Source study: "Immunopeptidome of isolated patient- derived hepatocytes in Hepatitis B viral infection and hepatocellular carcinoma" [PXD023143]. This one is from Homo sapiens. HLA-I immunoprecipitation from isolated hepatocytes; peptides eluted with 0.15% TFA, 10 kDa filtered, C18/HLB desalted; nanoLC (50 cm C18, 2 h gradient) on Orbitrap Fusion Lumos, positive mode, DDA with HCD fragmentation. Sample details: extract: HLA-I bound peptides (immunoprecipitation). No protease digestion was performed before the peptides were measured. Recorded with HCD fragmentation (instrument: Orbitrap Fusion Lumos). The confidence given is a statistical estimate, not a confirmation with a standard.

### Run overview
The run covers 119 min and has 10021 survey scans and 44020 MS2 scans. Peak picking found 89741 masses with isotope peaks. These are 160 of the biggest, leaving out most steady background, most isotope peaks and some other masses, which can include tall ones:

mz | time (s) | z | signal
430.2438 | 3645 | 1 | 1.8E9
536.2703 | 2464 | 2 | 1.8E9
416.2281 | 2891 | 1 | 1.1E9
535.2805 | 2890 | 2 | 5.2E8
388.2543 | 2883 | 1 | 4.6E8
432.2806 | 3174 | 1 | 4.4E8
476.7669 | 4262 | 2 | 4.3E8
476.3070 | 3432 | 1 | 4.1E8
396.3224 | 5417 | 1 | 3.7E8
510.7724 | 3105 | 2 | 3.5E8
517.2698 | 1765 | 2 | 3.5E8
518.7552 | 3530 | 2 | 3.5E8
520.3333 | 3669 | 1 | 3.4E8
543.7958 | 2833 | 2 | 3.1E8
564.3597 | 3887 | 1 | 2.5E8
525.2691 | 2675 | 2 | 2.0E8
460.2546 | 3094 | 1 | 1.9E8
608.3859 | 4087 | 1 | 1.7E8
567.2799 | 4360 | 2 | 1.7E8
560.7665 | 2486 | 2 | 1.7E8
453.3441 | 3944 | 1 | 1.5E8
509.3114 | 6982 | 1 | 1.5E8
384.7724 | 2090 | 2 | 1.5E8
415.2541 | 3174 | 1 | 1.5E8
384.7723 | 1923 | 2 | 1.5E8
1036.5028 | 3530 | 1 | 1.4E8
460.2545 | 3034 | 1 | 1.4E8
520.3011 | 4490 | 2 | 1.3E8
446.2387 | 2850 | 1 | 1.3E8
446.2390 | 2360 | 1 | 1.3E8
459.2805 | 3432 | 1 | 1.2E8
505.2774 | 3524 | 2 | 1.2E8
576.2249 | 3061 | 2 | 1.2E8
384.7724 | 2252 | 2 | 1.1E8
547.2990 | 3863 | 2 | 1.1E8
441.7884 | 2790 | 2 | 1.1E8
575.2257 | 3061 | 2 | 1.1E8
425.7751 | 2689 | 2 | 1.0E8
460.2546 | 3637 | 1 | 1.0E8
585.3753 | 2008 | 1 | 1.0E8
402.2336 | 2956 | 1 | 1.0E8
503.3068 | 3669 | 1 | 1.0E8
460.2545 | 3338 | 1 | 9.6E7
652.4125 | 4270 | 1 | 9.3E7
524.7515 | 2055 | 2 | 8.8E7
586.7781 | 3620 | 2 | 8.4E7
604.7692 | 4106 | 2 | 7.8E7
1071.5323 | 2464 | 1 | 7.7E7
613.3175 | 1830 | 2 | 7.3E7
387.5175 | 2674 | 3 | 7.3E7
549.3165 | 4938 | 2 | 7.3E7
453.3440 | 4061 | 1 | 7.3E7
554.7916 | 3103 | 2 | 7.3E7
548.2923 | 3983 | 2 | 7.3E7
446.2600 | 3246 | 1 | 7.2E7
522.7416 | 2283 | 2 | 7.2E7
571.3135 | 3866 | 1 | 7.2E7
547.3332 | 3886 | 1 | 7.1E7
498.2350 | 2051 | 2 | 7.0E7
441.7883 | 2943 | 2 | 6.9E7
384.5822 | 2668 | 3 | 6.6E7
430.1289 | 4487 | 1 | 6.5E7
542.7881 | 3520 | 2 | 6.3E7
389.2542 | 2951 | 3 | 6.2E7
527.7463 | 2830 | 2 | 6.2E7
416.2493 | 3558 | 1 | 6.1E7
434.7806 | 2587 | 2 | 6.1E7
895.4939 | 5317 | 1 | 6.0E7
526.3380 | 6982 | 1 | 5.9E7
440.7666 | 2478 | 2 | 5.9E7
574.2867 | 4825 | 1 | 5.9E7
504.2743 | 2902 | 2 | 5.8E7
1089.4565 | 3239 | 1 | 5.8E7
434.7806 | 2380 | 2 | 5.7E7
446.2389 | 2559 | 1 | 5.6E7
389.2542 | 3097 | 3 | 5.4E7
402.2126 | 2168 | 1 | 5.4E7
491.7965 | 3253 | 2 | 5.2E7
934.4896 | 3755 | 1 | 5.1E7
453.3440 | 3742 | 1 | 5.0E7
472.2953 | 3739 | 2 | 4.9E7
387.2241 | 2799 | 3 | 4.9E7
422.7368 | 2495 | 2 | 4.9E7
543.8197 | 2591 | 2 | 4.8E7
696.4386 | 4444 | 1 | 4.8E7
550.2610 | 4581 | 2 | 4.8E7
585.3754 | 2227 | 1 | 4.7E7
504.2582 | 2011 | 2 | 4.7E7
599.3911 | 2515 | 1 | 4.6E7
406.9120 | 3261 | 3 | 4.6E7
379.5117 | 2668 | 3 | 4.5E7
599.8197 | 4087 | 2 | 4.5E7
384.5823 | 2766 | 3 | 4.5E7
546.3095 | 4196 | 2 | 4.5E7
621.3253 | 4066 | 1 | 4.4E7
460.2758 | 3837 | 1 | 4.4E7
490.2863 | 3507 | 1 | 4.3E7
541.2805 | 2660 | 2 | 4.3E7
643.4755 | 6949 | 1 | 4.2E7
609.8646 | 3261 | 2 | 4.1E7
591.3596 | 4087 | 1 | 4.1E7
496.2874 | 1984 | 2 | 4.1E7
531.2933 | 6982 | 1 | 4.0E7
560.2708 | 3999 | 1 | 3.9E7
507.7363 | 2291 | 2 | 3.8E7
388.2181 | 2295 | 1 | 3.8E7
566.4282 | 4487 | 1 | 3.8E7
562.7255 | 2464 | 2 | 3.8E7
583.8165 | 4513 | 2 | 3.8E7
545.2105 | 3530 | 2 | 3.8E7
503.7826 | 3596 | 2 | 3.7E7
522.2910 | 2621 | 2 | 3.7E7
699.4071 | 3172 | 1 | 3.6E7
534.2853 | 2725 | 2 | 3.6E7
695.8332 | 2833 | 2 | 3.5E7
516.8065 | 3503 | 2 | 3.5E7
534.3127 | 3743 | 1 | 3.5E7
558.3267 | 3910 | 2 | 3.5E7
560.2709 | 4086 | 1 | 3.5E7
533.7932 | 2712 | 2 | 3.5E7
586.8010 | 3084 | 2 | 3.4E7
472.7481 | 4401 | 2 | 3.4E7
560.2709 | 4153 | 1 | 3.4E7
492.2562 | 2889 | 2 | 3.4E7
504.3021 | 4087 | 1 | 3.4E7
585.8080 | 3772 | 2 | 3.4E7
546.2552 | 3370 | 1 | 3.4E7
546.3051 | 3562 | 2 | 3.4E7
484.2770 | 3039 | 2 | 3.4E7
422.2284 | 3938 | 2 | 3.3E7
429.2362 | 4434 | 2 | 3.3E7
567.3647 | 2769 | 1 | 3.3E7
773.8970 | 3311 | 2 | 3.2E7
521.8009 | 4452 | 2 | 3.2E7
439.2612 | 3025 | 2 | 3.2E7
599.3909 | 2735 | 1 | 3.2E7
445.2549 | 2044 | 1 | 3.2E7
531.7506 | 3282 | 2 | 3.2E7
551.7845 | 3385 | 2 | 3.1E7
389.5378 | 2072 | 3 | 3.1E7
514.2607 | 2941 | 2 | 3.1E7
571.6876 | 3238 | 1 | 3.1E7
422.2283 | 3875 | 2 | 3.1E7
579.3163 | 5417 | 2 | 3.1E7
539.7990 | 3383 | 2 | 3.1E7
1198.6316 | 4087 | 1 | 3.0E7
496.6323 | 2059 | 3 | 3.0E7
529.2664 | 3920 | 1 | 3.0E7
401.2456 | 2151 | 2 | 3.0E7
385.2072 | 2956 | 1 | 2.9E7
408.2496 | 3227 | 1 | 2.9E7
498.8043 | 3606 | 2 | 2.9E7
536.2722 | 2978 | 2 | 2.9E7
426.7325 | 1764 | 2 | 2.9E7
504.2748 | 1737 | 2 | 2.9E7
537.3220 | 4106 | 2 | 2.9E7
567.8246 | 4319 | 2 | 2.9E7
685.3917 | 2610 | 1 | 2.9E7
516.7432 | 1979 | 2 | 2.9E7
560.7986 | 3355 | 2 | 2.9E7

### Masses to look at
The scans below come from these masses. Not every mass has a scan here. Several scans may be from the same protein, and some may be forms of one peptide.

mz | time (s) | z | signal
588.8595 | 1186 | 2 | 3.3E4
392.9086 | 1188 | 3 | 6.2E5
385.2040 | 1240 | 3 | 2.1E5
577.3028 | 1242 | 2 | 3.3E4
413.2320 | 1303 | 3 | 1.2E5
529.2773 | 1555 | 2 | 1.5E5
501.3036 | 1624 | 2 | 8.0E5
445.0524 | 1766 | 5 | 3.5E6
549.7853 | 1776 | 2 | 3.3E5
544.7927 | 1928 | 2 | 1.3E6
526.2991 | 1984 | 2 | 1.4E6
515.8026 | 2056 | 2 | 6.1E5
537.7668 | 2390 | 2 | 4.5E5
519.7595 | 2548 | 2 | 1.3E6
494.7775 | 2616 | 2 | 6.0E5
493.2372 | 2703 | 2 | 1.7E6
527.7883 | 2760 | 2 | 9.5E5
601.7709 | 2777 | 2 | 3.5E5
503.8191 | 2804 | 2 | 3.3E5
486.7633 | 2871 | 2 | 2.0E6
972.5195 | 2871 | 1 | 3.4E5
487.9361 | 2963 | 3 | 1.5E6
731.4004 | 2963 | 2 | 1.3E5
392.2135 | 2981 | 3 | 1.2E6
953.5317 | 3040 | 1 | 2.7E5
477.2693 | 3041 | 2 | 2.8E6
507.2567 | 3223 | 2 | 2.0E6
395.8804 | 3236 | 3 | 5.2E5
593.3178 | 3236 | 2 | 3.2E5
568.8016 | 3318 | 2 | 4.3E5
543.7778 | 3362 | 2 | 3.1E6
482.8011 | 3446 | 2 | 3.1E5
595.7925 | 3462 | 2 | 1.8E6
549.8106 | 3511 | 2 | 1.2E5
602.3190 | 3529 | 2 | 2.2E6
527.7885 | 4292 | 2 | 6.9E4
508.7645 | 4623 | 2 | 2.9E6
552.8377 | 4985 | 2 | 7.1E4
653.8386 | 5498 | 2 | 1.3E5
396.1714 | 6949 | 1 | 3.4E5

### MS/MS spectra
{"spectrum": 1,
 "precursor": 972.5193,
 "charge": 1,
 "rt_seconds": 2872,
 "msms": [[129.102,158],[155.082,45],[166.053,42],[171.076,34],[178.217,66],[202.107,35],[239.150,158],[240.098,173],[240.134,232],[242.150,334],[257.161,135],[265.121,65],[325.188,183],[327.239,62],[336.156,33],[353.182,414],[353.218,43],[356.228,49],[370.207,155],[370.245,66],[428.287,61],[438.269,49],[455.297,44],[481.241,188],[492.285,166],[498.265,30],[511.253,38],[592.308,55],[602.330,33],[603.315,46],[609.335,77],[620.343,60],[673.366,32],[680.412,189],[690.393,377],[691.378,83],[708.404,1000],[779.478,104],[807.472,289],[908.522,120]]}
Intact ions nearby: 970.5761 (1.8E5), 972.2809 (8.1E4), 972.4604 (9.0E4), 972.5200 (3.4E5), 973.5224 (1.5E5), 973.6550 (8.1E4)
Possible peptides:
1. [Gln->pyro-Glu]-QQIQKVVM[Oxidation] (confidence 0.99)
Source protein: Eukaryotic initiation factor 4A-I (EIF4A1, P60842)
Matched peaks: 166.053 (y1), 240.098 (b2), 242.150 (internal QI), 257.161 (internal QK), 265.121 (y2), 325.188 (a3), 327.239 (internal KVV), 353.182 (b3), 356.228 (internal QKV), 370.207 (internal QIQ), 370.245 (internal IQK), 428.287 (y4-CH4SO), 455.297 (internal QKVV), 481.241 (b4), 492.285 (y4), 592.308 (b5-NH3), 603.315 (y5-NH3), 609.335 (b5), 620.343 (y5), 680.412 (a6), 690.393 (b6-H2O), 691.378 (b6-NH3), 708.404 (b6), 779.478 (a7), 807.472 (b7), 908.522 (precursor-CH4SO)

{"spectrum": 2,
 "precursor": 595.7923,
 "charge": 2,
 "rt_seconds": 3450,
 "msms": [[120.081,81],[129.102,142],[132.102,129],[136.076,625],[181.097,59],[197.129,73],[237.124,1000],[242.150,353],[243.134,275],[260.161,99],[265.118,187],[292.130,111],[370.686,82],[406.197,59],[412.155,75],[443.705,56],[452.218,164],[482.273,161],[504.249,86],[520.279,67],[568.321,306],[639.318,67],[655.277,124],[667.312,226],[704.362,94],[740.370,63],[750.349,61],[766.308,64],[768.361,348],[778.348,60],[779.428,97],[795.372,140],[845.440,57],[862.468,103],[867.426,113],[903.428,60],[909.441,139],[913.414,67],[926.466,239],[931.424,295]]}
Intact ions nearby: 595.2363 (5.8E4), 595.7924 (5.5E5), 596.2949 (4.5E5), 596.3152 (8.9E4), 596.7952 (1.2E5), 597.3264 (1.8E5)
Possible peptides:
1. TYM[Oxidation]KDLYQL (confidence 0.99)
Source protein: Rho GTPase-activating protein 18 (ARHGAP18, Q8N392)
Matched peaks: 132.102 (y1), 136.076 (immonium Y), 237.124 (a2), 242.150 (y2-H2O), 243.134 (y2-NH3), 260.161 (y2), 265.118 (b2), 292.130 (internal YQ), 406.197 (y3-NH3), 412.155 (b3), 504.249 (internal M[Oxidation]KDL), 520.279 (internal KDLY), 655.277 (b5), 704.362 (b6-CH4SO), 740.370 (a6), 750.349 (b6-H2O), 768.361 (b6), 779.428 (y6), 862.468 (y7-CH4SO), 867.426 (b7-CH4SO), 903.428 (a7), 909.441 (y7-NH3), 913.414 (b7-H2O), 926.466 (y7), 931.424 (b7)

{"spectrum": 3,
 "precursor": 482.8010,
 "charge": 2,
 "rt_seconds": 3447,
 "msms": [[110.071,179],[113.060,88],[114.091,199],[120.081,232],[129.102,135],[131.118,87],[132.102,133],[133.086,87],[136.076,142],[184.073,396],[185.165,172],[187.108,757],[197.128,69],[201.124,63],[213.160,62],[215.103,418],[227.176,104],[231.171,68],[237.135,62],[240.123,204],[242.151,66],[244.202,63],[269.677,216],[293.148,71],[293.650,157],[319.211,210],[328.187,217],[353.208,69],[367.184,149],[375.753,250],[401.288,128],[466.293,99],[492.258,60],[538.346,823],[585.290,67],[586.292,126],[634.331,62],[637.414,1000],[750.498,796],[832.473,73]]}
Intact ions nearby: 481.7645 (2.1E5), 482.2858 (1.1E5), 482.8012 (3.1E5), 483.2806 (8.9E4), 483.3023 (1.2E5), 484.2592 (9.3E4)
Possible peptides:
1. DVLVHRLL (confidence 0.50)
2. DVIVHRLL (confidence 0.50)
These differ only by I and L, which have the same mass.
Source protein: Exosome complex exonuclease RRP44 (DIS3, Q9Y2L1) (or a close relative)
Matched peaks (top candidate): 110.071 (immonium H), 114.091 (y1-H2O), 132.102 (y1), 185.165 (internal VL-CO), 187.108 (a2), 213.160 (internal VL), 215.103 (b2), 227.176 (y2-H2O), 237.135 (internal VH), 269.677 (y4++), 319.211 (y5++), 328.187 (b3), 375.753 (y6++), 401.288 (y3), 538.346 (y4), 637.414 (y5), 750.498 (y6)

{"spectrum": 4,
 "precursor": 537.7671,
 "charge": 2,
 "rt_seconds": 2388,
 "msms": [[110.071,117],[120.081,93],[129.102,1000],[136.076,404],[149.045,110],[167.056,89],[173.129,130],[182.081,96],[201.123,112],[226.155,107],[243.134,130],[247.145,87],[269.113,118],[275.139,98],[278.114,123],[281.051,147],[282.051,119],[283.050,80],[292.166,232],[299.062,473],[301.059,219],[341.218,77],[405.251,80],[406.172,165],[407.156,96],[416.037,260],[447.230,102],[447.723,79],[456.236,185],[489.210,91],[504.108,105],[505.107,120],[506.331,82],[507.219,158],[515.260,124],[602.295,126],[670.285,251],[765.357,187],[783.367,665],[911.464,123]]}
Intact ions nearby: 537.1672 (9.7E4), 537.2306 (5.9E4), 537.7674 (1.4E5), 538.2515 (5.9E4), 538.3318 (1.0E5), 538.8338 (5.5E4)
Possible peptides:
1. YKLYTHSY (confidence 0.99)
Source protein: Nucleoside diphosphate phosphatase ENTPD5 (ENTPD5, O75356)
Matched peaks: 110.071 (immonium H), 136.076 (immonium Y), 182.081 (y1), 269.113 (y2), 275.139 (b2-NH3), 292.166 (b2), 405.251 (b3), 406.172 (y3), 447.230 (b7++), 447.723 (y7-NH3++), 456.236 (y7++), 489.210 (y4-H2O), 507.219 (y4), 515.260 (internal LYTH), 670.285 (y5), 765.357 (y6-H2O), 783.367 (y6), 911.464 (y7)

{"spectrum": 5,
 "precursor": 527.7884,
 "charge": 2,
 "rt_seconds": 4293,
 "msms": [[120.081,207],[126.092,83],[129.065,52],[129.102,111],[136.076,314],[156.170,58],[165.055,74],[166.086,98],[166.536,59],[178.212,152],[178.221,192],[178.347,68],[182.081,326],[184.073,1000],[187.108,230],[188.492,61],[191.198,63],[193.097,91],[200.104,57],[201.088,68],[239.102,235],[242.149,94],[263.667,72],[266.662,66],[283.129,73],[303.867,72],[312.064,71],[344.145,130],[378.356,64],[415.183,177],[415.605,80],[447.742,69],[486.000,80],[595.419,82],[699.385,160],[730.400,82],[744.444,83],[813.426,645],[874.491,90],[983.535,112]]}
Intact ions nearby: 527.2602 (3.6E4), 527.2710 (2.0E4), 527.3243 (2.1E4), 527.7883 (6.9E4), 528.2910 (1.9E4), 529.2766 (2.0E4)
Possible peptides:
1. AGLNFRITY (confidence 0.95)
Source protein: Kininogen-1 (KNG1, P01042)
Matched peaks: 120.081 (immonium F), 129.065 (b2), 136.076 (immonium Y), 182.081 (y1), 242.149 (b3), 283.129 (y2), 699.385 (y5), 813.426 (y6), 983.535 (y8)

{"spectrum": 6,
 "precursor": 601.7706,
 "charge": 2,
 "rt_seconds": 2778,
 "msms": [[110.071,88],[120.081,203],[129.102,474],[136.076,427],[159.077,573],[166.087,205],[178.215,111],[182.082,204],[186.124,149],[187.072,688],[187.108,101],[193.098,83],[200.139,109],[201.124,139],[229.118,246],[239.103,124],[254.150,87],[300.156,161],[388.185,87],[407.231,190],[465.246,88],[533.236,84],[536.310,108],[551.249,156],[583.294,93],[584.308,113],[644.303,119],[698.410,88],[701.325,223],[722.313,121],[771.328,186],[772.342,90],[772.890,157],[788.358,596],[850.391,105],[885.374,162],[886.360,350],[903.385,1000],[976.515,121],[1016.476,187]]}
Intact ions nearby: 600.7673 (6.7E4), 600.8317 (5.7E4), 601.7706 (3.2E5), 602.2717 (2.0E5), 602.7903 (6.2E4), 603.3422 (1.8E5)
Possible peptides:
1. DALDSGKYNGY (confidence 0.99)
Source protein: Tyrosine aminotransferase (TAT, P17735)
Matched peaks: 136.076 (immonium Y), 159.077 (a2), 182.082 (y1), 186.124 (internal GK), 187.072 (b2), 201.124 (internal LD-CO), 229.118 (internal LD), 239.103 (y2), 300.156 (b3), 388.185 (internal DSGK), 644.303 (y5), 701.325 (y6), 771.328 (y7-NH3), 788.358 (y7), 850.391 (b8), 885.374 (y8-H2O), 886.360 (y8-NH3), 903.385 (y8), 1016.476 (y9)

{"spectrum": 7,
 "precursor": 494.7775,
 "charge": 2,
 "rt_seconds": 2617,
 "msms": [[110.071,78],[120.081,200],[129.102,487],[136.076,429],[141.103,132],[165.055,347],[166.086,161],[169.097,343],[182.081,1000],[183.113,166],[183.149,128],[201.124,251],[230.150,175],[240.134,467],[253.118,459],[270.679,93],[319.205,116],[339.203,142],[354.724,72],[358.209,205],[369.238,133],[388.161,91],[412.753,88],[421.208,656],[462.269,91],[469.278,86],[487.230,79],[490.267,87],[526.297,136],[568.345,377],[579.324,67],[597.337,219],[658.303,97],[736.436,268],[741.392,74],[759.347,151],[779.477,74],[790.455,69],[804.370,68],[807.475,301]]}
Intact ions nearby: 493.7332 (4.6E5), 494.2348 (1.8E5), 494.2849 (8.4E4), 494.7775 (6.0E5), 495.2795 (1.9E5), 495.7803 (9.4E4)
Possible peptides:
1. TKQPIPAAY (confidence 0.99)
Source protein: Parafibromin (CDC73, Q6P1J9)
Matched peaks: 136.076 (immonium Y), 141.103 (internal PA-CO), 169.097 (internal PA), 182.081 (y1), 230.150 (b2), 240.134 (internal PAA), 253.118 (y2), 339.203 (internal QPI), 358.209 (b3), 421.208 (y4), 568.345 (b5), 736.436 (b7), 779.477 (a8), 807.475 (b8)

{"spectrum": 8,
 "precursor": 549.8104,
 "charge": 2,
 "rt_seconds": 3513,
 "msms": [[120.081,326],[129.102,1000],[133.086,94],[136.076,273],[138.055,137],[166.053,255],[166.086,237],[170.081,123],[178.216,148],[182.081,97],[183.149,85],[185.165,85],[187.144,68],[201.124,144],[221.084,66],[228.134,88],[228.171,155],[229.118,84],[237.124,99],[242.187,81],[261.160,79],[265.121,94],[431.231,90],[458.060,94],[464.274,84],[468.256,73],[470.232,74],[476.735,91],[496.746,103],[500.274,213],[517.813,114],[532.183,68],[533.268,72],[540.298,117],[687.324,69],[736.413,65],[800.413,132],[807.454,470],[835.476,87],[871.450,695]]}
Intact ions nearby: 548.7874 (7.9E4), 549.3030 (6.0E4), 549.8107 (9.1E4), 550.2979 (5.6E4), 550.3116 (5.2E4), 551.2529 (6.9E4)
Possible peptides:
1. VKALM[Oxidation]RFAF (confidence 0.99)
Source protein: Acyl-CoA:lysophosphatidylglycerol acyltransferase 1 (LPGAT1, Q92604)
Matched peaks: 120.081 (immonium F), 166.086 (y1), 228.171 (b2), 237.124 (y2), 500.274 (y8++), 517.813 (precursor-CH4SO++), 540.298 (y4), 687.324 (y5), 736.413 (y6-CH4SO), 800.413 (y6), 807.454 (y7-CH4SO), 871.450 (y7)

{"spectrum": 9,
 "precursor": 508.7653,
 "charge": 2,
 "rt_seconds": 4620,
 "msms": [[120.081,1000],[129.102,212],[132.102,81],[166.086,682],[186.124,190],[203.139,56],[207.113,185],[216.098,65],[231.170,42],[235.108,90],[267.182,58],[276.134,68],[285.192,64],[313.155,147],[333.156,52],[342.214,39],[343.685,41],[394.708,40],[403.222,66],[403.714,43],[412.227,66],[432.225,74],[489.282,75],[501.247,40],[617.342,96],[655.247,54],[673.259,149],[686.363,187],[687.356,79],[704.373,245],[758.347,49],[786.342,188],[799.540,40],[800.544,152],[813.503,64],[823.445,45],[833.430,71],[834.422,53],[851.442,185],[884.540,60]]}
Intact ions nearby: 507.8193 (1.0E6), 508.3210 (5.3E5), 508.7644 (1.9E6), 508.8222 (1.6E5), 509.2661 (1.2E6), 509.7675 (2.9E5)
Possible peptides:
1. GKVGFQSFF (confidence 0.99)
Source protein: Protein S100-A10 (S100A10, P60903)
Matched peaks: 120.081 (immonium F), 166.086 (y1), 186.124 (b2), 207.113 (internal SF-CO), 216.098 (internal QS), 235.108 (internal SF), 267.182 (b3-H2O), 276.134 (internal FQ), 285.192 (b3), 313.155 (y2), 333.156 (internal GFQ), 342.214 (b4), 343.685 (b7-H2O++), 432.225 (internal VGFQ), 489.282 (b5), 617.342 (b6), 686.363 (b7-H2O), 704.373 (b7), 823.445 (a8), 833.430 (b8-H2O), 834.422 (b8-NH3), 851.442 (b8)

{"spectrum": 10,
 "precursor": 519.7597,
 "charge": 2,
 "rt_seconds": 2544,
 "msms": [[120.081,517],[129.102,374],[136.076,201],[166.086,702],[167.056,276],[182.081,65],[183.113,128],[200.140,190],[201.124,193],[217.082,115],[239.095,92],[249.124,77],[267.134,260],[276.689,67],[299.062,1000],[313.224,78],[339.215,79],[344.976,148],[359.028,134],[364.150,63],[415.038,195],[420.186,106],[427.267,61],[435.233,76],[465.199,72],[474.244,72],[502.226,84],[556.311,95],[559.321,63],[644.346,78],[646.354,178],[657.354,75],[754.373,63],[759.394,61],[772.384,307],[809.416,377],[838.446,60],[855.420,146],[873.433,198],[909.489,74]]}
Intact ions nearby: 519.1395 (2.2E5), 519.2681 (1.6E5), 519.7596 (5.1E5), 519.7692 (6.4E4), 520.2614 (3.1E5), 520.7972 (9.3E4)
Possible peptides:
1. AKINETDTF (confidence 0.99)
Source protein: Eukaryotic translation initiation factor 1A, Y-chromosomal (EIF1AY, O14602) (or a close relative)
Matched peaks: 120.081 (immonium F), 166.086 (y1), 183.113 (b2-NH3), 200.140 (b2), 217.082 (internal TD), 249.124 (y2-H2O), 267.134 (y2), 313.224 (b3), 364.150 (y3-H2O), 427.267 (b4), 465.199 (y4-H2O), 556.311 (b5), 657.354 (b6), 754.373 (b7-H2O), 772.384 (b7), 855.420 (b8-H2O), 873.433 (b8)

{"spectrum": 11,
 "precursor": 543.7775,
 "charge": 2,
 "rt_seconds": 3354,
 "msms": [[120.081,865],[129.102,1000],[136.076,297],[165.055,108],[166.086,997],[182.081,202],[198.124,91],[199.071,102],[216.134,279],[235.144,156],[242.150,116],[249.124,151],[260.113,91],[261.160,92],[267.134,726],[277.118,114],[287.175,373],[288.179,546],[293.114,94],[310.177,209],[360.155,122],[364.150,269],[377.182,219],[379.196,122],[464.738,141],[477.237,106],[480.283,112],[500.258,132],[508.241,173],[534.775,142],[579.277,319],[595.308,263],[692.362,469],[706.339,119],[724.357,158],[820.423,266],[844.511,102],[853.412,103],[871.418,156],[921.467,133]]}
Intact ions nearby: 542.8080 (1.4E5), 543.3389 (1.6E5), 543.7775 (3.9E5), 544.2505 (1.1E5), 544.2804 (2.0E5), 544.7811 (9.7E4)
Possible peptides:
1. SKYEALQTF (confidence 0.99)
Source protein: Transcription factor MafG (MAFG, O15525) (or a close relative)
Matched peaks: 120.081 (immonium F), 136.076 (immonium Y), 166.086 (y1), 198.124 (b2-H2O), 216.134 (b2), 242.150 (internal LQ), 249.124 (y2-H2O), 267.134 (y2), 293.114 (internal YE), 364.150 (internal YEA), 377.182 (y3-H2O), 379.196 (b3), 477.237 (internal YEAL), 500.258 (y8++), 508.241 (b4), 534.775 (precursor-H2O++), 579.277 (b5), 692.362 (b6), 820.423 (b7), 853.412 (y7-H2O), 871.418 (y7), 921.467 (b8)

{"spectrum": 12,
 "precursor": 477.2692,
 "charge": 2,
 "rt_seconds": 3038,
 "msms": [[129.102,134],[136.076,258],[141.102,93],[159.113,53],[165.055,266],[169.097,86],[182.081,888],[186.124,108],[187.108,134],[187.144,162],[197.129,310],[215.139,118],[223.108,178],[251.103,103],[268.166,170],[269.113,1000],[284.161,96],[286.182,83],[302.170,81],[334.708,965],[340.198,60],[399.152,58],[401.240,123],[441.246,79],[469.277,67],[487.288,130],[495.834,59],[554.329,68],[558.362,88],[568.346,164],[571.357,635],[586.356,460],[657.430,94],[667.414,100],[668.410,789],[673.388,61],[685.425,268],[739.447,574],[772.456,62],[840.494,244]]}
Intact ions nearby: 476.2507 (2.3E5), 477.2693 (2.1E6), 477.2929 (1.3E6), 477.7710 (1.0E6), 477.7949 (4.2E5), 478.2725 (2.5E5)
Possible peptides:
1. GKTSLVVSY (confidence 0.98)
Source protein: Rho-related GTP-binding protein RhoU (RHOU, Q7L0Q8)
Matched peaks: 136.076 (immonium Y), 159.113 (internal VS-CO), 169.097 (b2-NH3), 182.081 (y1), 186.124 (b2), 187.108 (internal VS), 251.103 (y2-H2O), 269.113 (y2), 284.161 (internal TSL-H2O), 302.170 (internal TSL), 401.240 (internal TSLV), 469.277 (b5-H2O), 487.288 (b5), 558.362 (a6), 568.346 (b6-H2O), 586.356 (b6), 657.430 (a7), 667.414 (b7-H2O), 685.425 (b7), 772.456 (b8)

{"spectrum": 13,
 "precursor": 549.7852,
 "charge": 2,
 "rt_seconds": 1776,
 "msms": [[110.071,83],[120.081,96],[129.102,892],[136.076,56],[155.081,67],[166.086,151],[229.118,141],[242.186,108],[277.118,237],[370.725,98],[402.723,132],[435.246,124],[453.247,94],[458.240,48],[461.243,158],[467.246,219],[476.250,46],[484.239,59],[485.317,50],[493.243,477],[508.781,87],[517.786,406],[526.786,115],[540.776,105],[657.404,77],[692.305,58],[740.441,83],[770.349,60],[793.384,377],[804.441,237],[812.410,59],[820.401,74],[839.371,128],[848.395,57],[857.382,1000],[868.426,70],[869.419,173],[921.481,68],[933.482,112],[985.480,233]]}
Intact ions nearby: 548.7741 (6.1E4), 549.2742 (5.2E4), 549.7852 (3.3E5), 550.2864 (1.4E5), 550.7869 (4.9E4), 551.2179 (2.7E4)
Possible peptides:
1. IKSRTAM[Oxidation]EF (confidence 0.99)
Source protein: SWI/SNF-related matrix-associated actin-dependent regulator of chromatin subfamily A member 1 (SMARCA1, P28370)
Matched peaks: 120.081 (immonium F), 166.086 (y1), 242.186 (b2), 277.118 (y2-H2O), 402.723 (b7++), 458.240 (b8-H2O++), 461.243 (y8-CH4SO++), 467.246 (b8++), 484.239 (y8-H2O++), 485.317 (b4), 493.243 (y8++), 517.786 (precursor-CH4SO++), 540.776 (precursor-H2O++), 657.404 (b6), 740.441 (b7-CH4SO), 770.349 (y6), 793.384 (y7-CH4SO), 804.441 (b7), 839.371 (y7-H2O), 857.382 (y7), 921.481 (y8-CH4SO), 933.482 (b8), 985.480 (y8)

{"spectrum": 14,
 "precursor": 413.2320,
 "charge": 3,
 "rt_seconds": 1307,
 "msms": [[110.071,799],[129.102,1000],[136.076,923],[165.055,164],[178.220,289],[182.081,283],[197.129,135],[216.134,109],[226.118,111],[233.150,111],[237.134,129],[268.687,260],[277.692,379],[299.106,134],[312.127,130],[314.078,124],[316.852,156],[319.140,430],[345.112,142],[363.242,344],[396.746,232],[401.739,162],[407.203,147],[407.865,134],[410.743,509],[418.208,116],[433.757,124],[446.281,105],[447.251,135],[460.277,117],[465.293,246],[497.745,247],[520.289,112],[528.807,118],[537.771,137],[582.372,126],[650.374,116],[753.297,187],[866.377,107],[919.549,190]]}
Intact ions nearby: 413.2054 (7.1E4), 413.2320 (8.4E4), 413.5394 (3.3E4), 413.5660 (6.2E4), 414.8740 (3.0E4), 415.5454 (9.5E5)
Possible peptides:
1. RKPTVTHVHY (confidence 0.90)
Source protein: Acyl-CoA:lysophosphatidylglycerol acyltransferase 1 (LPGAT1, Q92604)
Matched peaks: 110.071 (immonium H), 136.076 (immonium Y), 182.081 (y1), 233.150 (b4-H2O++), 237.134 (internal HV), 319.140 (y2), 401.739 (b7-H2O++), 410.743 (b7++), 418.208 (y3), 460.277 (b8++), 465.293 (b4-H2O), 520.289 (b9-NH3++), 528.807 (b9++), 582.372 (b5), 919.549 (b8)

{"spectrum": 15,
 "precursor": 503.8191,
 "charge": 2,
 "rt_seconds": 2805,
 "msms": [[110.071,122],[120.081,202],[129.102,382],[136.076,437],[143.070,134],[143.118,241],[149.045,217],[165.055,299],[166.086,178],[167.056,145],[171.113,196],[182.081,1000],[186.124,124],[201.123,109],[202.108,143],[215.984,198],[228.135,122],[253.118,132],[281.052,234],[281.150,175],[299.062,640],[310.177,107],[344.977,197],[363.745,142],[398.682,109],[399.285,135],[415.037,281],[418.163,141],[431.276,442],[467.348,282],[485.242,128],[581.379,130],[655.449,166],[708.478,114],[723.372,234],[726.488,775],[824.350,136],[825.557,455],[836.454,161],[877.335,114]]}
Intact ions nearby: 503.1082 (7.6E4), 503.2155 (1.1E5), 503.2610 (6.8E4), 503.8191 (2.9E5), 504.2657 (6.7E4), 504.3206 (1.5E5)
Possible peptides:
1. KKVLSVAVY (confidence 0.90)
Source protein: ATP-dependent clpX-like chaperone, mitochondrial (CLPX, O76031)
Matched peaks: 136.076 (immonium Y), 182.081 (y1), 281.150 (y2), 363.745 (b7++), 655.449 (b6), 708.478 (b7-H2O), 726.488 (b7), 825.557 (b8)

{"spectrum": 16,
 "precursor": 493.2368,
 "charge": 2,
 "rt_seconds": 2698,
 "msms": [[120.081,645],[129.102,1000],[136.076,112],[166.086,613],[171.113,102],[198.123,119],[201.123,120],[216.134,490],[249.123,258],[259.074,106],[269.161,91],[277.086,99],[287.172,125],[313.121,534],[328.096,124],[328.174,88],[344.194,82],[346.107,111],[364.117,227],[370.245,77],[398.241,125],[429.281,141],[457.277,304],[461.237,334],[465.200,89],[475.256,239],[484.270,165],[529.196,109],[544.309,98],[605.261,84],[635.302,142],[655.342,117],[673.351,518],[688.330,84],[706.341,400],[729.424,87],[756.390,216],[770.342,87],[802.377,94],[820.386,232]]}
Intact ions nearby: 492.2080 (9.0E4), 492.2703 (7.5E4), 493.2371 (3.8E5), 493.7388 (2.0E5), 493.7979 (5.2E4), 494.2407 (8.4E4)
Possible peptides:
1. SKAGISEM[Oxidation]F (confidence 0.99)
Source protein: Cytoplasmic dynein 1 intermediate chain 2 (DYNC1I2, Q13409)
Matched peaks: 120.081 (immonium F), 166.086 (y1), 171.113 (internal GI), 198.123 (b2-H2O), 201.123 (internal IS), 216.134 (b2), 249.123 (y2-CH4SO), 259.074 (internal EM[Oxidation]-H2O), 269.161 (b3-H2O), 277.086 (internal EM[Oxidation]), 287.172 (b3), 313.121 (y2), 328.174 (b7-H2O++), 344.194 (b4), 346.107 (internal SEM[Oxidation]-H2O), 364.117 (internal SEM[Oxidation]), 370.245 (internal KAGI), 429.281 (a5), 457.277 (b5), 461.237 (precursor-CH4SO++), 465.200 (y4-CH4SO), 529.196 (y4), 544.309 (b6), 635.302 (y6-CH4SO), 655.342 (b7-H2O), 673.351 (b7), 706.341 (y7-CH4SO), 756.390 (b8-CH4SO), 770.342 (y7), 802.377 (b8-H2O), 820.386 (b8)

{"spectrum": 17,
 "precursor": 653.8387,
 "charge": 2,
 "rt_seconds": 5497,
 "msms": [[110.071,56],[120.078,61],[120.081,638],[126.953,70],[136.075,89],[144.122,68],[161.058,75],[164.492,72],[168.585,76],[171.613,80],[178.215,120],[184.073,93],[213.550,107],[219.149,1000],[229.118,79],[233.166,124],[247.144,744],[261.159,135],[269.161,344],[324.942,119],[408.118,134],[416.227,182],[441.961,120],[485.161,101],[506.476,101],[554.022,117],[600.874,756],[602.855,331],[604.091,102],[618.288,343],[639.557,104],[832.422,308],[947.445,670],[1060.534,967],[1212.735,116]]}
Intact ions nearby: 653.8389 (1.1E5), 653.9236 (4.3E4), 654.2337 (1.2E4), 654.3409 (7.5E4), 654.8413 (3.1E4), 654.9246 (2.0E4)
Possible peptides:
1. VFLDTISDFHL (confidence 0.99)
Source protein: Nuclear protein localization protein 4 homolog (NPLOC4, Q8TAT6)
Matched peaks: 110.071 (immonium H), 120.081 (immonium F), 219.149 (a2), 229.118 (internal LD), 233.166 (internal FL-CO), 247.144 (b2), 261.159 (internal FL), 269.161 (y2), 416.227 (y3), 618.288 (y5), 832.422 (y7), 947.445 (y8), 1060.534 (y9)

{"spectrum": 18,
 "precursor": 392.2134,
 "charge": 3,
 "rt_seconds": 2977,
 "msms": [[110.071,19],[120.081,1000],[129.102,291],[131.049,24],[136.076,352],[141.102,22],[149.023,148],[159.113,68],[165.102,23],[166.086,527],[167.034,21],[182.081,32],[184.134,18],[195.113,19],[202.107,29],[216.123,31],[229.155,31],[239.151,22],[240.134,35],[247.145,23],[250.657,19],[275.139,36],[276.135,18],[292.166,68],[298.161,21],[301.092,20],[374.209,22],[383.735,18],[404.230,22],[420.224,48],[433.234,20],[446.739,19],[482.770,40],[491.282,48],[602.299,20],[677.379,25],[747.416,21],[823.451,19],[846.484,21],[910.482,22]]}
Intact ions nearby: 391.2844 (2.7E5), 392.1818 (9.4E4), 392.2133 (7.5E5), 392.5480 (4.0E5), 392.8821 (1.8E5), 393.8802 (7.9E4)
Possible peptides:
1. YKQKFQSVF (confidence 0.98)
Source protein: Complement C1q subcomponent subunit C (C1QC, P02747)
Matched peaks: 120.081 (immonium F), 136.076 (immonium Y), 166.086 (y1), 247.145 (y2-H2O), 275.139 (b2-NH3), 276.135 (internal FQ), 292.166 (b2), 404.230 (internal QKF), 420.224 (b3), 433.234 (y7-H2O++), 446.739 (b7-H2O++), 677.379 (b5-H2O), 823.451 (b6), 910.482 (b7)

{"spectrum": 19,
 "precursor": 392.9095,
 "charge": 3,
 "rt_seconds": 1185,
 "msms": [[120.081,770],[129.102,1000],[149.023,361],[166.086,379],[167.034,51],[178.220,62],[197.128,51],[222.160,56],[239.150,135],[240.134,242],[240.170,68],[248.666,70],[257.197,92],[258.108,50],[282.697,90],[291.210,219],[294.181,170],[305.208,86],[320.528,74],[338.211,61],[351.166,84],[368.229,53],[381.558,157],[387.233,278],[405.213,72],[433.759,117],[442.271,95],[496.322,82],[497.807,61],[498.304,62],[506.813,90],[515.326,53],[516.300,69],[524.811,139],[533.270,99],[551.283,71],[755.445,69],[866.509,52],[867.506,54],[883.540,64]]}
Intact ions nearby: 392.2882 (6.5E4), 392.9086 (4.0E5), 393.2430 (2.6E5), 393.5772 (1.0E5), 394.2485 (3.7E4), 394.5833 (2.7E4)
Possible peptides:
1. KKKQIEQKF (confidence 0.99)
Source protein: Inner centromere protein (INCENP, Q9NQS7)
Matched peaks: 120.081 (immonium F), 129.102 (b2++), 166.086 (y1), 240.170 (b2-NH3), 248.666 (b4-NH3++), 257.197 (b2), 258.108 (internal EQ), 294.181 (y2), 305.208 (b5-NH3++), 387.233 (precursor-NH3+++), 405.213 (y3-NH3), 433.759 (b7-NH3++), 442.271 (b7++), 496.322 (b4-NH3), 497.807 (b8-NH3++), 498.304 (b8-NH3++ M+1), 516.300 (y8-NH3++), 524.811 (y8++), 533.270 (y4-H2O), 551.283 (y4), 866.509 (b7-NH3), 867.506 (b7-NH3 M+1), 883.540 (b7)

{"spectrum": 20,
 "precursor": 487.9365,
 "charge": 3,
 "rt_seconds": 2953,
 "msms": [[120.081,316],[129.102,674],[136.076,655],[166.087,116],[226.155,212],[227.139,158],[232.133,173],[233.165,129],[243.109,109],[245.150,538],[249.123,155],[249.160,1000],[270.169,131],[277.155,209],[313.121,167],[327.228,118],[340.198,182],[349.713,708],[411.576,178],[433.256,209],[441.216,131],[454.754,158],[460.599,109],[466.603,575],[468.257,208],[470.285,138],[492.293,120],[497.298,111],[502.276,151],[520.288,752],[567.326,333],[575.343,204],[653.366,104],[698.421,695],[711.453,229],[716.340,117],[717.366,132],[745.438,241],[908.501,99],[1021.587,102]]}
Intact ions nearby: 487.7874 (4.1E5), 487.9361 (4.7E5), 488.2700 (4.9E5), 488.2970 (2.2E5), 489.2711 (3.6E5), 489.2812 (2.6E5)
Possible peptides:
1. RYLSPKYIKM[Oxidation]F (confidence 0.99)
Source protein: Eukaryotic initiation factor 4A-I (EIF4A1, P60842)
Matched peaks: 120.081 (immonium F), 136.076 (immonium Y), 166.087 (y1), 249.123 (y2-CH4SO), 313.121 (y2), 433.256 (b3), 441.216 (y3), 454.754 (b7++), 466.603 (precursor-CH4SO+++), 492.293 (a4), 502.276 (b4-H2O), 520.288 (b4), 575.343 (b9++), 653.366 (y5-CH4SO), 717.366 (y5), 745.438 (b6), 908.501 (b7), 1021.587 (b8)

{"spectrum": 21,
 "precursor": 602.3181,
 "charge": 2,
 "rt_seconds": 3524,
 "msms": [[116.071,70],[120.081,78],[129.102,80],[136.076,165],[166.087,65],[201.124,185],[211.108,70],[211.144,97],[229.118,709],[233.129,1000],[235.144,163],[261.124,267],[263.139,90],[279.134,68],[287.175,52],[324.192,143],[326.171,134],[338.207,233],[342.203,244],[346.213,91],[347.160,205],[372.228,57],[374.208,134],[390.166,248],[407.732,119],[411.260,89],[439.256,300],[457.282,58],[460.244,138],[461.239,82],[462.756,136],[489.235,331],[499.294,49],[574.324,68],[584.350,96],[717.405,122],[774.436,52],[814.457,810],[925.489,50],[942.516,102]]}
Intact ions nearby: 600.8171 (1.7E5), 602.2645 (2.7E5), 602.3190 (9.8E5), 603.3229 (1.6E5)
Possible peptides: not identified

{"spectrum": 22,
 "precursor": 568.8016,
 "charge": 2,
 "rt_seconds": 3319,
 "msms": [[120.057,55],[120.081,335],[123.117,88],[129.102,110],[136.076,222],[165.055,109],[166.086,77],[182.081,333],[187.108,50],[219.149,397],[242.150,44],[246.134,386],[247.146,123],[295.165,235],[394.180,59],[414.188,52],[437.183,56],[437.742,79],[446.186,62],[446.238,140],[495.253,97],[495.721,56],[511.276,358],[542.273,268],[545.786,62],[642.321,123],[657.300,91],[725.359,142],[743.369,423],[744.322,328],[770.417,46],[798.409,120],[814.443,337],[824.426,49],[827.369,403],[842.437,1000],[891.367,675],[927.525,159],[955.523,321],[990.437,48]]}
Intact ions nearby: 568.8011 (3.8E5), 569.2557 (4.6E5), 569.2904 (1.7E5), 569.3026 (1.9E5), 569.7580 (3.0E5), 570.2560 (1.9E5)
Possible peptides:
1. RQIEDTVLY (confidence 0.99)
Source protein: Lysosomal cobalamin transport escort protein LMBD1 (LMBRD1, Q9NUN5)
Matched peaks: 136.076 (immonium Y), 182.081 (y1), 295.165 (y2), 642.321 (b5), 725.359 (b6-H2O), 743.369 (b6), 814.443 (a7), 824.426 (b7-H2O), 842.437 (b7), 927.525 (a8), 955.523 (b8)
Another precursor seems to contribute: FVM[Oxidation]SDYRGF/2 at m/z 569.26, with 166.086 (y1), 247.146 (b2), 394.180 (b3), 542.273 (y4), 657.300 (y5), 891.367 (y7), 990.437 (y8)

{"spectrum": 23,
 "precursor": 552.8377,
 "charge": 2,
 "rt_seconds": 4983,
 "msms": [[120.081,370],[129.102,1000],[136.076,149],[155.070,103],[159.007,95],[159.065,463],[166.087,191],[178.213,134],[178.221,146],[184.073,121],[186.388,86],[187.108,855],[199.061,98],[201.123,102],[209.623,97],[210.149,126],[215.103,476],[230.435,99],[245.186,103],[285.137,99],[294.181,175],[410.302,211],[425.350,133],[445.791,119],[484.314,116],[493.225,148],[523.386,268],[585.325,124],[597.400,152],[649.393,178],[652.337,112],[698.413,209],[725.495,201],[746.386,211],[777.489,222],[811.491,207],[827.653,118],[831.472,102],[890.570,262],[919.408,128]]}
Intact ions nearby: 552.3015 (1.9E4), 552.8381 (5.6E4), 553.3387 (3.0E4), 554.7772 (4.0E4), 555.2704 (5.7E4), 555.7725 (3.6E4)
Possible peptides:
1. DVIKELLKF (confidence 0.99)
Source protein: Ankyrin repeat domain-containing protein 29 (ANKRD29, Q8N6D5)
Matched peaks: 120.081 (immonium F), 166.087 (y1), 187.108 (a2), 215.103 (b2), 294.181 (y2), 445.791 (y7++), 484.314 (internal IKEL), 585.325 (b5), 649.393 (y5), 698.413 (b6), 777.489 (y6), 811.491 (b7), 890.570 (y7)

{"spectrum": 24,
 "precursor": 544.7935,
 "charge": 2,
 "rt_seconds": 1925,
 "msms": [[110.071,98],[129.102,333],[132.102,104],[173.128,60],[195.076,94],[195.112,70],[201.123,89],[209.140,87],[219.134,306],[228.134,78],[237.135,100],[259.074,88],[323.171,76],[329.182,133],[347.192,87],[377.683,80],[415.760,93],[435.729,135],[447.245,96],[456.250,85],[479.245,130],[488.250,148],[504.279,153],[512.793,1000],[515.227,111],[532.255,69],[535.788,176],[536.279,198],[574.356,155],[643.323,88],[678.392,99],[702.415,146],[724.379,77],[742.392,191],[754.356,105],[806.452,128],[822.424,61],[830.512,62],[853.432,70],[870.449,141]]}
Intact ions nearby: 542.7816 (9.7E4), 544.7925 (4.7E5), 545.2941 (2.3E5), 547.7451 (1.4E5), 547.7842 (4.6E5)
Possible peptides:
1. [Gln->pyro-Glu]-QM[Oxidation]KQKVQSL (confidence 0.99)
Source protein: Endoplasmic reticulum membrane sensor NFE2L1 (NFE2L1, Q14494)
Matched peaks: 132.102 (y1), 195.076 (b2-CH4SO), 201.123 (y2-H2O), 219.134 (y2), 228.134 (internal VQ), 259.074 (b2), 323.171 (b3-CH4SO), 329.182 (y3-H2O), 347.192 (y3), 415.760 (y7++), 435.729 (b7++), 479.245 (b8++), 512.793 (precursor-CH4SO++), 515.227 (b4), 535.788 (precursor-H2O++), 536.279 (precursor-NH3++), 574.356 (y5), 643.323 (b5), 678.392 (b6-CH4SO), 702.415 (y6), 724.379 (b6-H2O), 742.392 (b6), 806.452 (b7-CH4SO), 830.512 (y7), 853.432 (b7-NH3), 870.449 (b7)

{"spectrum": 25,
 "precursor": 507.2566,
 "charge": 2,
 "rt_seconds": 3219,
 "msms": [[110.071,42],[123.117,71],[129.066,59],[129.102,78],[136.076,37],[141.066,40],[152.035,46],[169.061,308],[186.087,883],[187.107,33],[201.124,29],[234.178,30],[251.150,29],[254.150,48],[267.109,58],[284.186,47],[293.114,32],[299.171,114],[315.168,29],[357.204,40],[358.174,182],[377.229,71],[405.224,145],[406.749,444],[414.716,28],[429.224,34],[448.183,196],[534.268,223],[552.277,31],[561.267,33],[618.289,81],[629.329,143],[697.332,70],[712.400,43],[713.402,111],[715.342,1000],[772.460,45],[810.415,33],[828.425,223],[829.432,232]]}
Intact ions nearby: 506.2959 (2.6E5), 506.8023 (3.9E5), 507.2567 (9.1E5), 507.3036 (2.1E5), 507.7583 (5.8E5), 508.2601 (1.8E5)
Possible peptides:
1. GQLPGLHEY (confidence 0.99)
Source protein: Nuclear protein localization protein 4 homolog (NPLOC4, Q8TAT6)
Matched peaks: 110.071 (immonium H), 136.076 (immonium Y), 169.061 (b2-NH3), 186.087 (b2), 251.150 (internal LH), 267.109 (internal HE), 293.114 (y2-H2O), 299.171 (b3), 358.174 (y6++), 405.224 (internal PGLH), 414.716 (y7++), 448.183 (y3), 534.268 (internal PGLHE), 561.267 (y4), 618.289 (y5), 697.332 (y6-H2O), 715.342 (y6), 810.415 (y7-H2O), 828.425 (y7), 829.432 (y7 M+1)

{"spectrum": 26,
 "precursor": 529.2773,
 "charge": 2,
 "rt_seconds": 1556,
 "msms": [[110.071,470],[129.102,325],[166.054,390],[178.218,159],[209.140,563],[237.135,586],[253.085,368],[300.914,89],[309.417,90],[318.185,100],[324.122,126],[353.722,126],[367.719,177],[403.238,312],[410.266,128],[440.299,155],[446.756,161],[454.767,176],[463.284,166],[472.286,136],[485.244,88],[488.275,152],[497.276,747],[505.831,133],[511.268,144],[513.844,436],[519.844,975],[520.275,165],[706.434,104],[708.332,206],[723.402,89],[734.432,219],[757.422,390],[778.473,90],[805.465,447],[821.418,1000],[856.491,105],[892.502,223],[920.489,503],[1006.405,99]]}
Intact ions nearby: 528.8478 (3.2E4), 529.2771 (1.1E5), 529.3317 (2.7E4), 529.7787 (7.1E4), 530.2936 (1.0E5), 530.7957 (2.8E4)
Possible peptides:
1. HVIREVASM[Oxidation] (confidence 0.99)
Source protein: 2-oxoisovalerate dehydrogenase subunit beta, mitochondrial (BCKDHB, P21953)
Matched peaks: 110.071 (immonium H), 166.054 (y1), 209.140 (a2), 237.135 (b2), 253.085 (y2), 318.185 (b5++), 324.122 (y3), 367.719 (b6++), 403.238 (b7++), 446.756 (b8++), 497.276 (precursor-CH4SO++), 520.275 (precursor-H2O++), 706.434 (a6), 708.332 (y6), 734.432 (b6), 757.422 (y7-CH4SO), 805.465 (b7), 821.418 (y7), 856.491 (y8-CH4SO), 892.502 (b8), 920.489 (y8)

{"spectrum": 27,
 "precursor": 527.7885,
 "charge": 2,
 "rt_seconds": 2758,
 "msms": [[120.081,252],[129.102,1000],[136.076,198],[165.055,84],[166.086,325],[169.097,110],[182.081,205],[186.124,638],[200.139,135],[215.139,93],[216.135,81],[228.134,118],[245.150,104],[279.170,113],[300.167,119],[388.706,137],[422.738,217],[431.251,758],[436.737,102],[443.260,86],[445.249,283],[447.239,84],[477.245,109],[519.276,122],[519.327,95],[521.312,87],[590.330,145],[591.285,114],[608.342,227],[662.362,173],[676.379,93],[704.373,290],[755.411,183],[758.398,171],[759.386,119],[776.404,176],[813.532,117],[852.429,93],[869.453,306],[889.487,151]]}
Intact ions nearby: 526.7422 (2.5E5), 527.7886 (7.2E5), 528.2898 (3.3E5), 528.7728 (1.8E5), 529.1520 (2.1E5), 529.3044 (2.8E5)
Possible peptides:
1. GKNFSKNIF (confidence 0.99)
Source protein: Parafibromin (CDC73, Q6P1J9)
Matched peaks: 120.081 (immonium F), 166.086 (y1), 169.097 (b2-NH3), 186.124 (b2), 200.139 (internal NI-CO), 216.135 (internal SK), 228.134 (internal NI), 279.170 (y2), 300.167 (b3), 388.706 (b7++), 436.737 (b8-NH3++), 443.260 (internal SKNI), 445.249 (b8++), 447.239 (b4), 477.245 (internal KNFS), 519.276 (precursor-NH3++), 521.312 (y4), 590.330 (y5-H2O), 608.342 (y5), 662.362 (b6), 755.411 (y6), 758.398 (b7-H2O), 759.386 (b7-NH3), 776.404 (b7), 852.429 (y7-NH3), 869.453 (y7), 889.487 (b8)

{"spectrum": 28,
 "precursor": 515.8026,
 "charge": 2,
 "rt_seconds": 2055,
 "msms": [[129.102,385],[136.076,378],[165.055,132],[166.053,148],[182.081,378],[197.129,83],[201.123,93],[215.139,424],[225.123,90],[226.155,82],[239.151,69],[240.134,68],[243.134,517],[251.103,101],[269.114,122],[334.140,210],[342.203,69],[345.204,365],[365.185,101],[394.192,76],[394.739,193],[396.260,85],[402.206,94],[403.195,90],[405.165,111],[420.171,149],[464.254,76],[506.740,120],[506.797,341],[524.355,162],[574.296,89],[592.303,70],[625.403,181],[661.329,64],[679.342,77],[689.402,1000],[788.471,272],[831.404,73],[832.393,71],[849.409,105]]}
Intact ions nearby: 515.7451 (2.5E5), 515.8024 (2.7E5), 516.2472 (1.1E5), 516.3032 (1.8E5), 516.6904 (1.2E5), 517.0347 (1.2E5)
Possible peptides:
1. EIVPKVAKM[Oxidation] (confidence 0.99)
Source protein: HBS1-like protein (HBS1L, Q9Y450)
Matched peaks: 166.053 (y1), 197.129 (internal VP), 215.139 (a2), 225.123 (b2-H2O), 226.155 (internal PK), 243.134 (b2), 342.203 (b3), 345.204 (y6++), 365.185 (y3), 394.739 (y7++), 396.260 (internal PKVA), 464.254 (y4), 506.797 (precursor-H2O++), 524.355 (internal PKVAK), 625.403 (y6-CH4SO), 689.402 (y6), 788.471 (y7)

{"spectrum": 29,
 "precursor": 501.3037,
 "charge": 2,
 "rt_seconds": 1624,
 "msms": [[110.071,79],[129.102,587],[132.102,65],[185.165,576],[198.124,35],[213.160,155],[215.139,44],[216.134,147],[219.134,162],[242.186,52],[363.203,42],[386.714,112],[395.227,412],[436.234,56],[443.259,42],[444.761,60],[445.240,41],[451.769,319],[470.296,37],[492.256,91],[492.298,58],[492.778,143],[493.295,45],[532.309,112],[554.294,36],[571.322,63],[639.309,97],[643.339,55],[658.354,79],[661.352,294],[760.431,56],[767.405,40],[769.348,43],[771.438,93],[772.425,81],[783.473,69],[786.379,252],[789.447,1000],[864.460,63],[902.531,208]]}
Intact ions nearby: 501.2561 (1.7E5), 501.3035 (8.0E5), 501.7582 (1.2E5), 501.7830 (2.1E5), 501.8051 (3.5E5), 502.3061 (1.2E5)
Possible peptides:
1. VLKEKGQSL (confidence 0.99)
Source protein: TATA box-binding protein-associated factor RNA polymerase I subunit B (TAF1B, Q53T94)
Matched peaks: 132.102 (y1), 185.165 (a2), 213.160 (b2), 219.134 (y2), 242.186 (internal LK), 386.714 (y7-NH3++), 395.227 (y7++), 443.259 (y8-NH3++), 451.769 (y8++), 470.296 (b4), 492.298 (precursor-H2O++), 532.309 (y5), 643.339 (y6-H2O), 661.352 (y6), 771.438 (y7-H2O), 772.425 (y7-NH3), 783.473 (b7), 789.447 (y7), 902.531 (y8)

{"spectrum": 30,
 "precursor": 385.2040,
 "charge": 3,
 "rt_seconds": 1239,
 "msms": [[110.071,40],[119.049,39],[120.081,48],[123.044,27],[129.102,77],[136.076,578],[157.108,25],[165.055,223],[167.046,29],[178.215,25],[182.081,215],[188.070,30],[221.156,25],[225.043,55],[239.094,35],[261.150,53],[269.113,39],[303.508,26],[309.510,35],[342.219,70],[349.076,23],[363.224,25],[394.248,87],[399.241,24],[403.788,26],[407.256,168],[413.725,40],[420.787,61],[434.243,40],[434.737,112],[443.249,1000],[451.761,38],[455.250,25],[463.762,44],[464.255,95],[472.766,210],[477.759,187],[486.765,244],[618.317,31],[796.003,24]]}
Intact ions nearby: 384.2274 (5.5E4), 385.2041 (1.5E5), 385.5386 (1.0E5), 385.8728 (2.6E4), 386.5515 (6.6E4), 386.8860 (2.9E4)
Possible peptides:
1. RKRLESDSY (confidence 0.98)
Source protein: Ral GTPase-activating protein subunit beta (RALGAPB, Q86X10)
Matched peaks: 136.076 (immonium Y), 182.081 (y1), 221.156 (b3++), 269.113 (y2), 342.219 (b5++), 434.243 (b7-H2O++), 434.737 (b7-NH3++), 443.249 (b7++), 477.759 (b8-H2O++), 486.765 (b8++)

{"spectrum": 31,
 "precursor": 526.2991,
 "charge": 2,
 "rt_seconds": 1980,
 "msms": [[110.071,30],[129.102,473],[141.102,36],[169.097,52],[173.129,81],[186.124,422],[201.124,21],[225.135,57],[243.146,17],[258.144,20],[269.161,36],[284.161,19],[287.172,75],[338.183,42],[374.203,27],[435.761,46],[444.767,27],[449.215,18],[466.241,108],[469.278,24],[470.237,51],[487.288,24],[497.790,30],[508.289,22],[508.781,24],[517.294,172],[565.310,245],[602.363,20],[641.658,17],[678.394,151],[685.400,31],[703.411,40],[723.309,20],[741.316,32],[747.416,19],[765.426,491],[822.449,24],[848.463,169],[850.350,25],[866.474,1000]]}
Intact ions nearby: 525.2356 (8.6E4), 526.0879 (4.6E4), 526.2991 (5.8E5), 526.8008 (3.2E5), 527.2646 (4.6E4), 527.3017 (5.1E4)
Possible peptides:
1. GKTSLVQRY (confidence 0.99)
Source protein: Ras-related protein Rab-7L1 (RAB29, O14966)
Matched peaks: 169.097 (b2-NH3), 173.129 (internal SL-CO), 186.124 (b2), 201.124 (internal SL), 269.161 (b3-H2O), 287.172 (b3), 338.183 (y2), 374.203 (b4), 435.761 (b8++), 449.215 (y3-NH3), 466.241 (y3), 469.278 (b5-H2O), 487.288 (b5), 497.790 (y8++), 517.294 (precursor-H2O++), 565.310 (y4), 678.394 (y5), 747.416 (y6-H2O), 765.426 (y6), 848.463 (y7-H2O), 866.474 (y7)

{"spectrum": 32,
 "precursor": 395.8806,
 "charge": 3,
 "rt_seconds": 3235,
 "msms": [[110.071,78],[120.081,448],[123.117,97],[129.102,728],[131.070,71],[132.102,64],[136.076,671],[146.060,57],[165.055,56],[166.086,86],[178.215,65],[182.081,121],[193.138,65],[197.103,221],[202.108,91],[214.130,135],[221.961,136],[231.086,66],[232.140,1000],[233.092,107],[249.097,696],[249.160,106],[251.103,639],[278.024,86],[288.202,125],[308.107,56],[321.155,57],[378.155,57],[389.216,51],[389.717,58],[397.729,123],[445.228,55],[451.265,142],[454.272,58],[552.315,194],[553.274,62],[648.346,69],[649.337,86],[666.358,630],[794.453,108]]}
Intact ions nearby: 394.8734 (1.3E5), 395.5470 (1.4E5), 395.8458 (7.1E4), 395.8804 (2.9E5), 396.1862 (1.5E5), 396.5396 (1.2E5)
Possible peptides:
1. DYLKNTYRL (confidence 0.99)
Source protein: Dipeptidyl peptidase 4 (DPP4, P27487)
Matched peaks: 132.102 (y1), 136.076 (immonium Y), 251.103 (a2), 288.202 (y2), 389.216 (y6-NH3++), 397.729 (y6++), 451.265 (y3), 454.272 (y7++), 552.315 (y4), 648.346 (y5-H2O), 649.337 (y5-NH3), 666.358 (y5), 794.453 (y6)

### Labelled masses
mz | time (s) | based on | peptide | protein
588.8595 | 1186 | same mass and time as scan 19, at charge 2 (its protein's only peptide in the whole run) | KKKQIEQKF | INCENP (rests on one peptide)
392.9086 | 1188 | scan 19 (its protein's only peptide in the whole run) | KKKQIEQKF | INCENP (rests on one peptide)
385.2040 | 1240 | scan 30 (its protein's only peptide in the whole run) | RKRLESDSY | RALGAPB (rests on one peptide)
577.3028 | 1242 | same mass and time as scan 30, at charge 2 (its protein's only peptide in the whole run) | RKRLESDSY | RALGAPB (rests on one peptide)
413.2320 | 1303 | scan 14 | RKPTVTHVHY | LPGAT1
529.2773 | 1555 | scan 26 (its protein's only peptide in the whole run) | HVIREVASM[Oxidation] | BCKDHB (rests on one peptide)
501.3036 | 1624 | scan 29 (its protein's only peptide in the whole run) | VLKEKGQSL | TAF1B (rests on one peptide)
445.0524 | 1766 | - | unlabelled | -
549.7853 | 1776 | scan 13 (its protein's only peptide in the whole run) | IKSRTAM[Oxidation]EF | SMARCA1 (rests on one peptide)
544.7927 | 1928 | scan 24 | [Gln->pyro-Glu]-QM[Oxidation]KQKVQSL | NFE2L1
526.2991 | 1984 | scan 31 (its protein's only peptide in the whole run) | GKTSLVQRY | RAB29 (rests on one peptide)
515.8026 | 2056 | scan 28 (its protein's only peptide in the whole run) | EIVPKVAKM[Oxidation] | HBS1L (rests on one peptide)
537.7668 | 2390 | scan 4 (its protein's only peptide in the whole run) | YKLYTHSY | ENTPD5 (rests on one peptide)
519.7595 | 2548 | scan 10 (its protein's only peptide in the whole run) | AKINETDTF | EIF1AY (or a close relative) (rests on one peptide)
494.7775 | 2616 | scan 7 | TKQPIPAAY | CDC73
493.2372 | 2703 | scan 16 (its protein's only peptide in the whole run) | SKAGISEM[Oxidation]F | DYNC1I2 (rests on one peptide)
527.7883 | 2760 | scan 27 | GKNFSKNIF | CDC73
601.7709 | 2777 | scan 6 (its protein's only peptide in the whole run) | DALDSGKYNGY | TAT (rests on one peptide)
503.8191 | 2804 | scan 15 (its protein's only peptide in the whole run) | KKVLSVAVY | CLPX (rests on one peptide)
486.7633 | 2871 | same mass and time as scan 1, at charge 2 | [Gln->pyro-Glu]-QQIQKVVM[Oxidation] | EIF4A1
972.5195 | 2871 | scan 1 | [Gln->pyro-Glu]-QQIQKVVM[Oxidation] | EIF4A1
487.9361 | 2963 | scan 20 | RYLSPKYIKM[Oxidation]F | EIF4A1
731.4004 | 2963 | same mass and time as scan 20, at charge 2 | RYLSPKYIKM[Oxidation]F | EIF4A1
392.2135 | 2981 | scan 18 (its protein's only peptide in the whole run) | YKQKFQSVF | C1QC (rests on one peptide)
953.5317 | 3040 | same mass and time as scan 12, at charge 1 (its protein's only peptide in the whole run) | GKTSLVVSY | RHOU (rests on one peptide)
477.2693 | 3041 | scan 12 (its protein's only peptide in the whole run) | GKTSLVVSY | RHOU (rests on one peptide)
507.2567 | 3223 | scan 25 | GQLPGLHEY | NPLOC4
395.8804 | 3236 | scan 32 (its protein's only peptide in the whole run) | DYLKNTYRL | DPP4 (rests on one peptide)
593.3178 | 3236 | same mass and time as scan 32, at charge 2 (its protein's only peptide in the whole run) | DYLKNTYRL | DPP4 (rests on one peptide)
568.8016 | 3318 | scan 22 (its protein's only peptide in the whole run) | RQIEDTVLY | LMBRD1 (rests on one peptide)
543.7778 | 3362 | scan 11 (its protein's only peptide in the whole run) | SKYEALQTF | MAFG (or a close relative) (rests on one peptide)
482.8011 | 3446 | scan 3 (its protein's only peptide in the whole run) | DVLVHRLL (I or L uncertain) | DIS3 (or a close relative) (rests on one peptide)
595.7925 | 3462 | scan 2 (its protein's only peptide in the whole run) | TYM[Oxidation]KDLYQL | ARHGAP18 (rests on one peptide)
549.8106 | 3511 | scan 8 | VKALM[Oxidation]RFAF | LPGAT1
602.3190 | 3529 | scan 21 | unlabelled | -
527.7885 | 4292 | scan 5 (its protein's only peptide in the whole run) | AGLNFRITY | KNG1 (rests on one peptide)
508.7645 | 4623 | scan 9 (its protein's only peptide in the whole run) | GKVGFQSFF | S100A10 (rests on one peptide)
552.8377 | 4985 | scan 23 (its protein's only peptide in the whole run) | DVIKELLKF | ANKRD29 (rests on one peptide)
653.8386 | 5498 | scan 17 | VFLDTISDFHL | NPLOC4
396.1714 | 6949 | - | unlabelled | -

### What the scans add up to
- Scans 1 and 20: 2 peptides of Eukaryotic initiation factor 4A-I (EIF4A1, P60842). These scans cover residues 114-121 and 169-179 of its 406 residues.
- Scans 7 and 27: 2 peptides of Parafibromin (CDC73, Q6P1J9). These scans cover residues 242-250 and 282-290 of its 531 residues.
- Scans 8 and 14: 2 peptides of Acyl-CoA:lysophosphatidylglycerol acyltransferase 1 (LPGAT1, Q92604). These scans cover residues 16-24 and 275-284 of its 370 residues.
- Scans 17 and 25: 2 peptides of Nuclear protein localization protein 4 homolog (NPLOC4, Q8TAT6). These scans cover residues 499-509 and 561-569 of its 608 residues.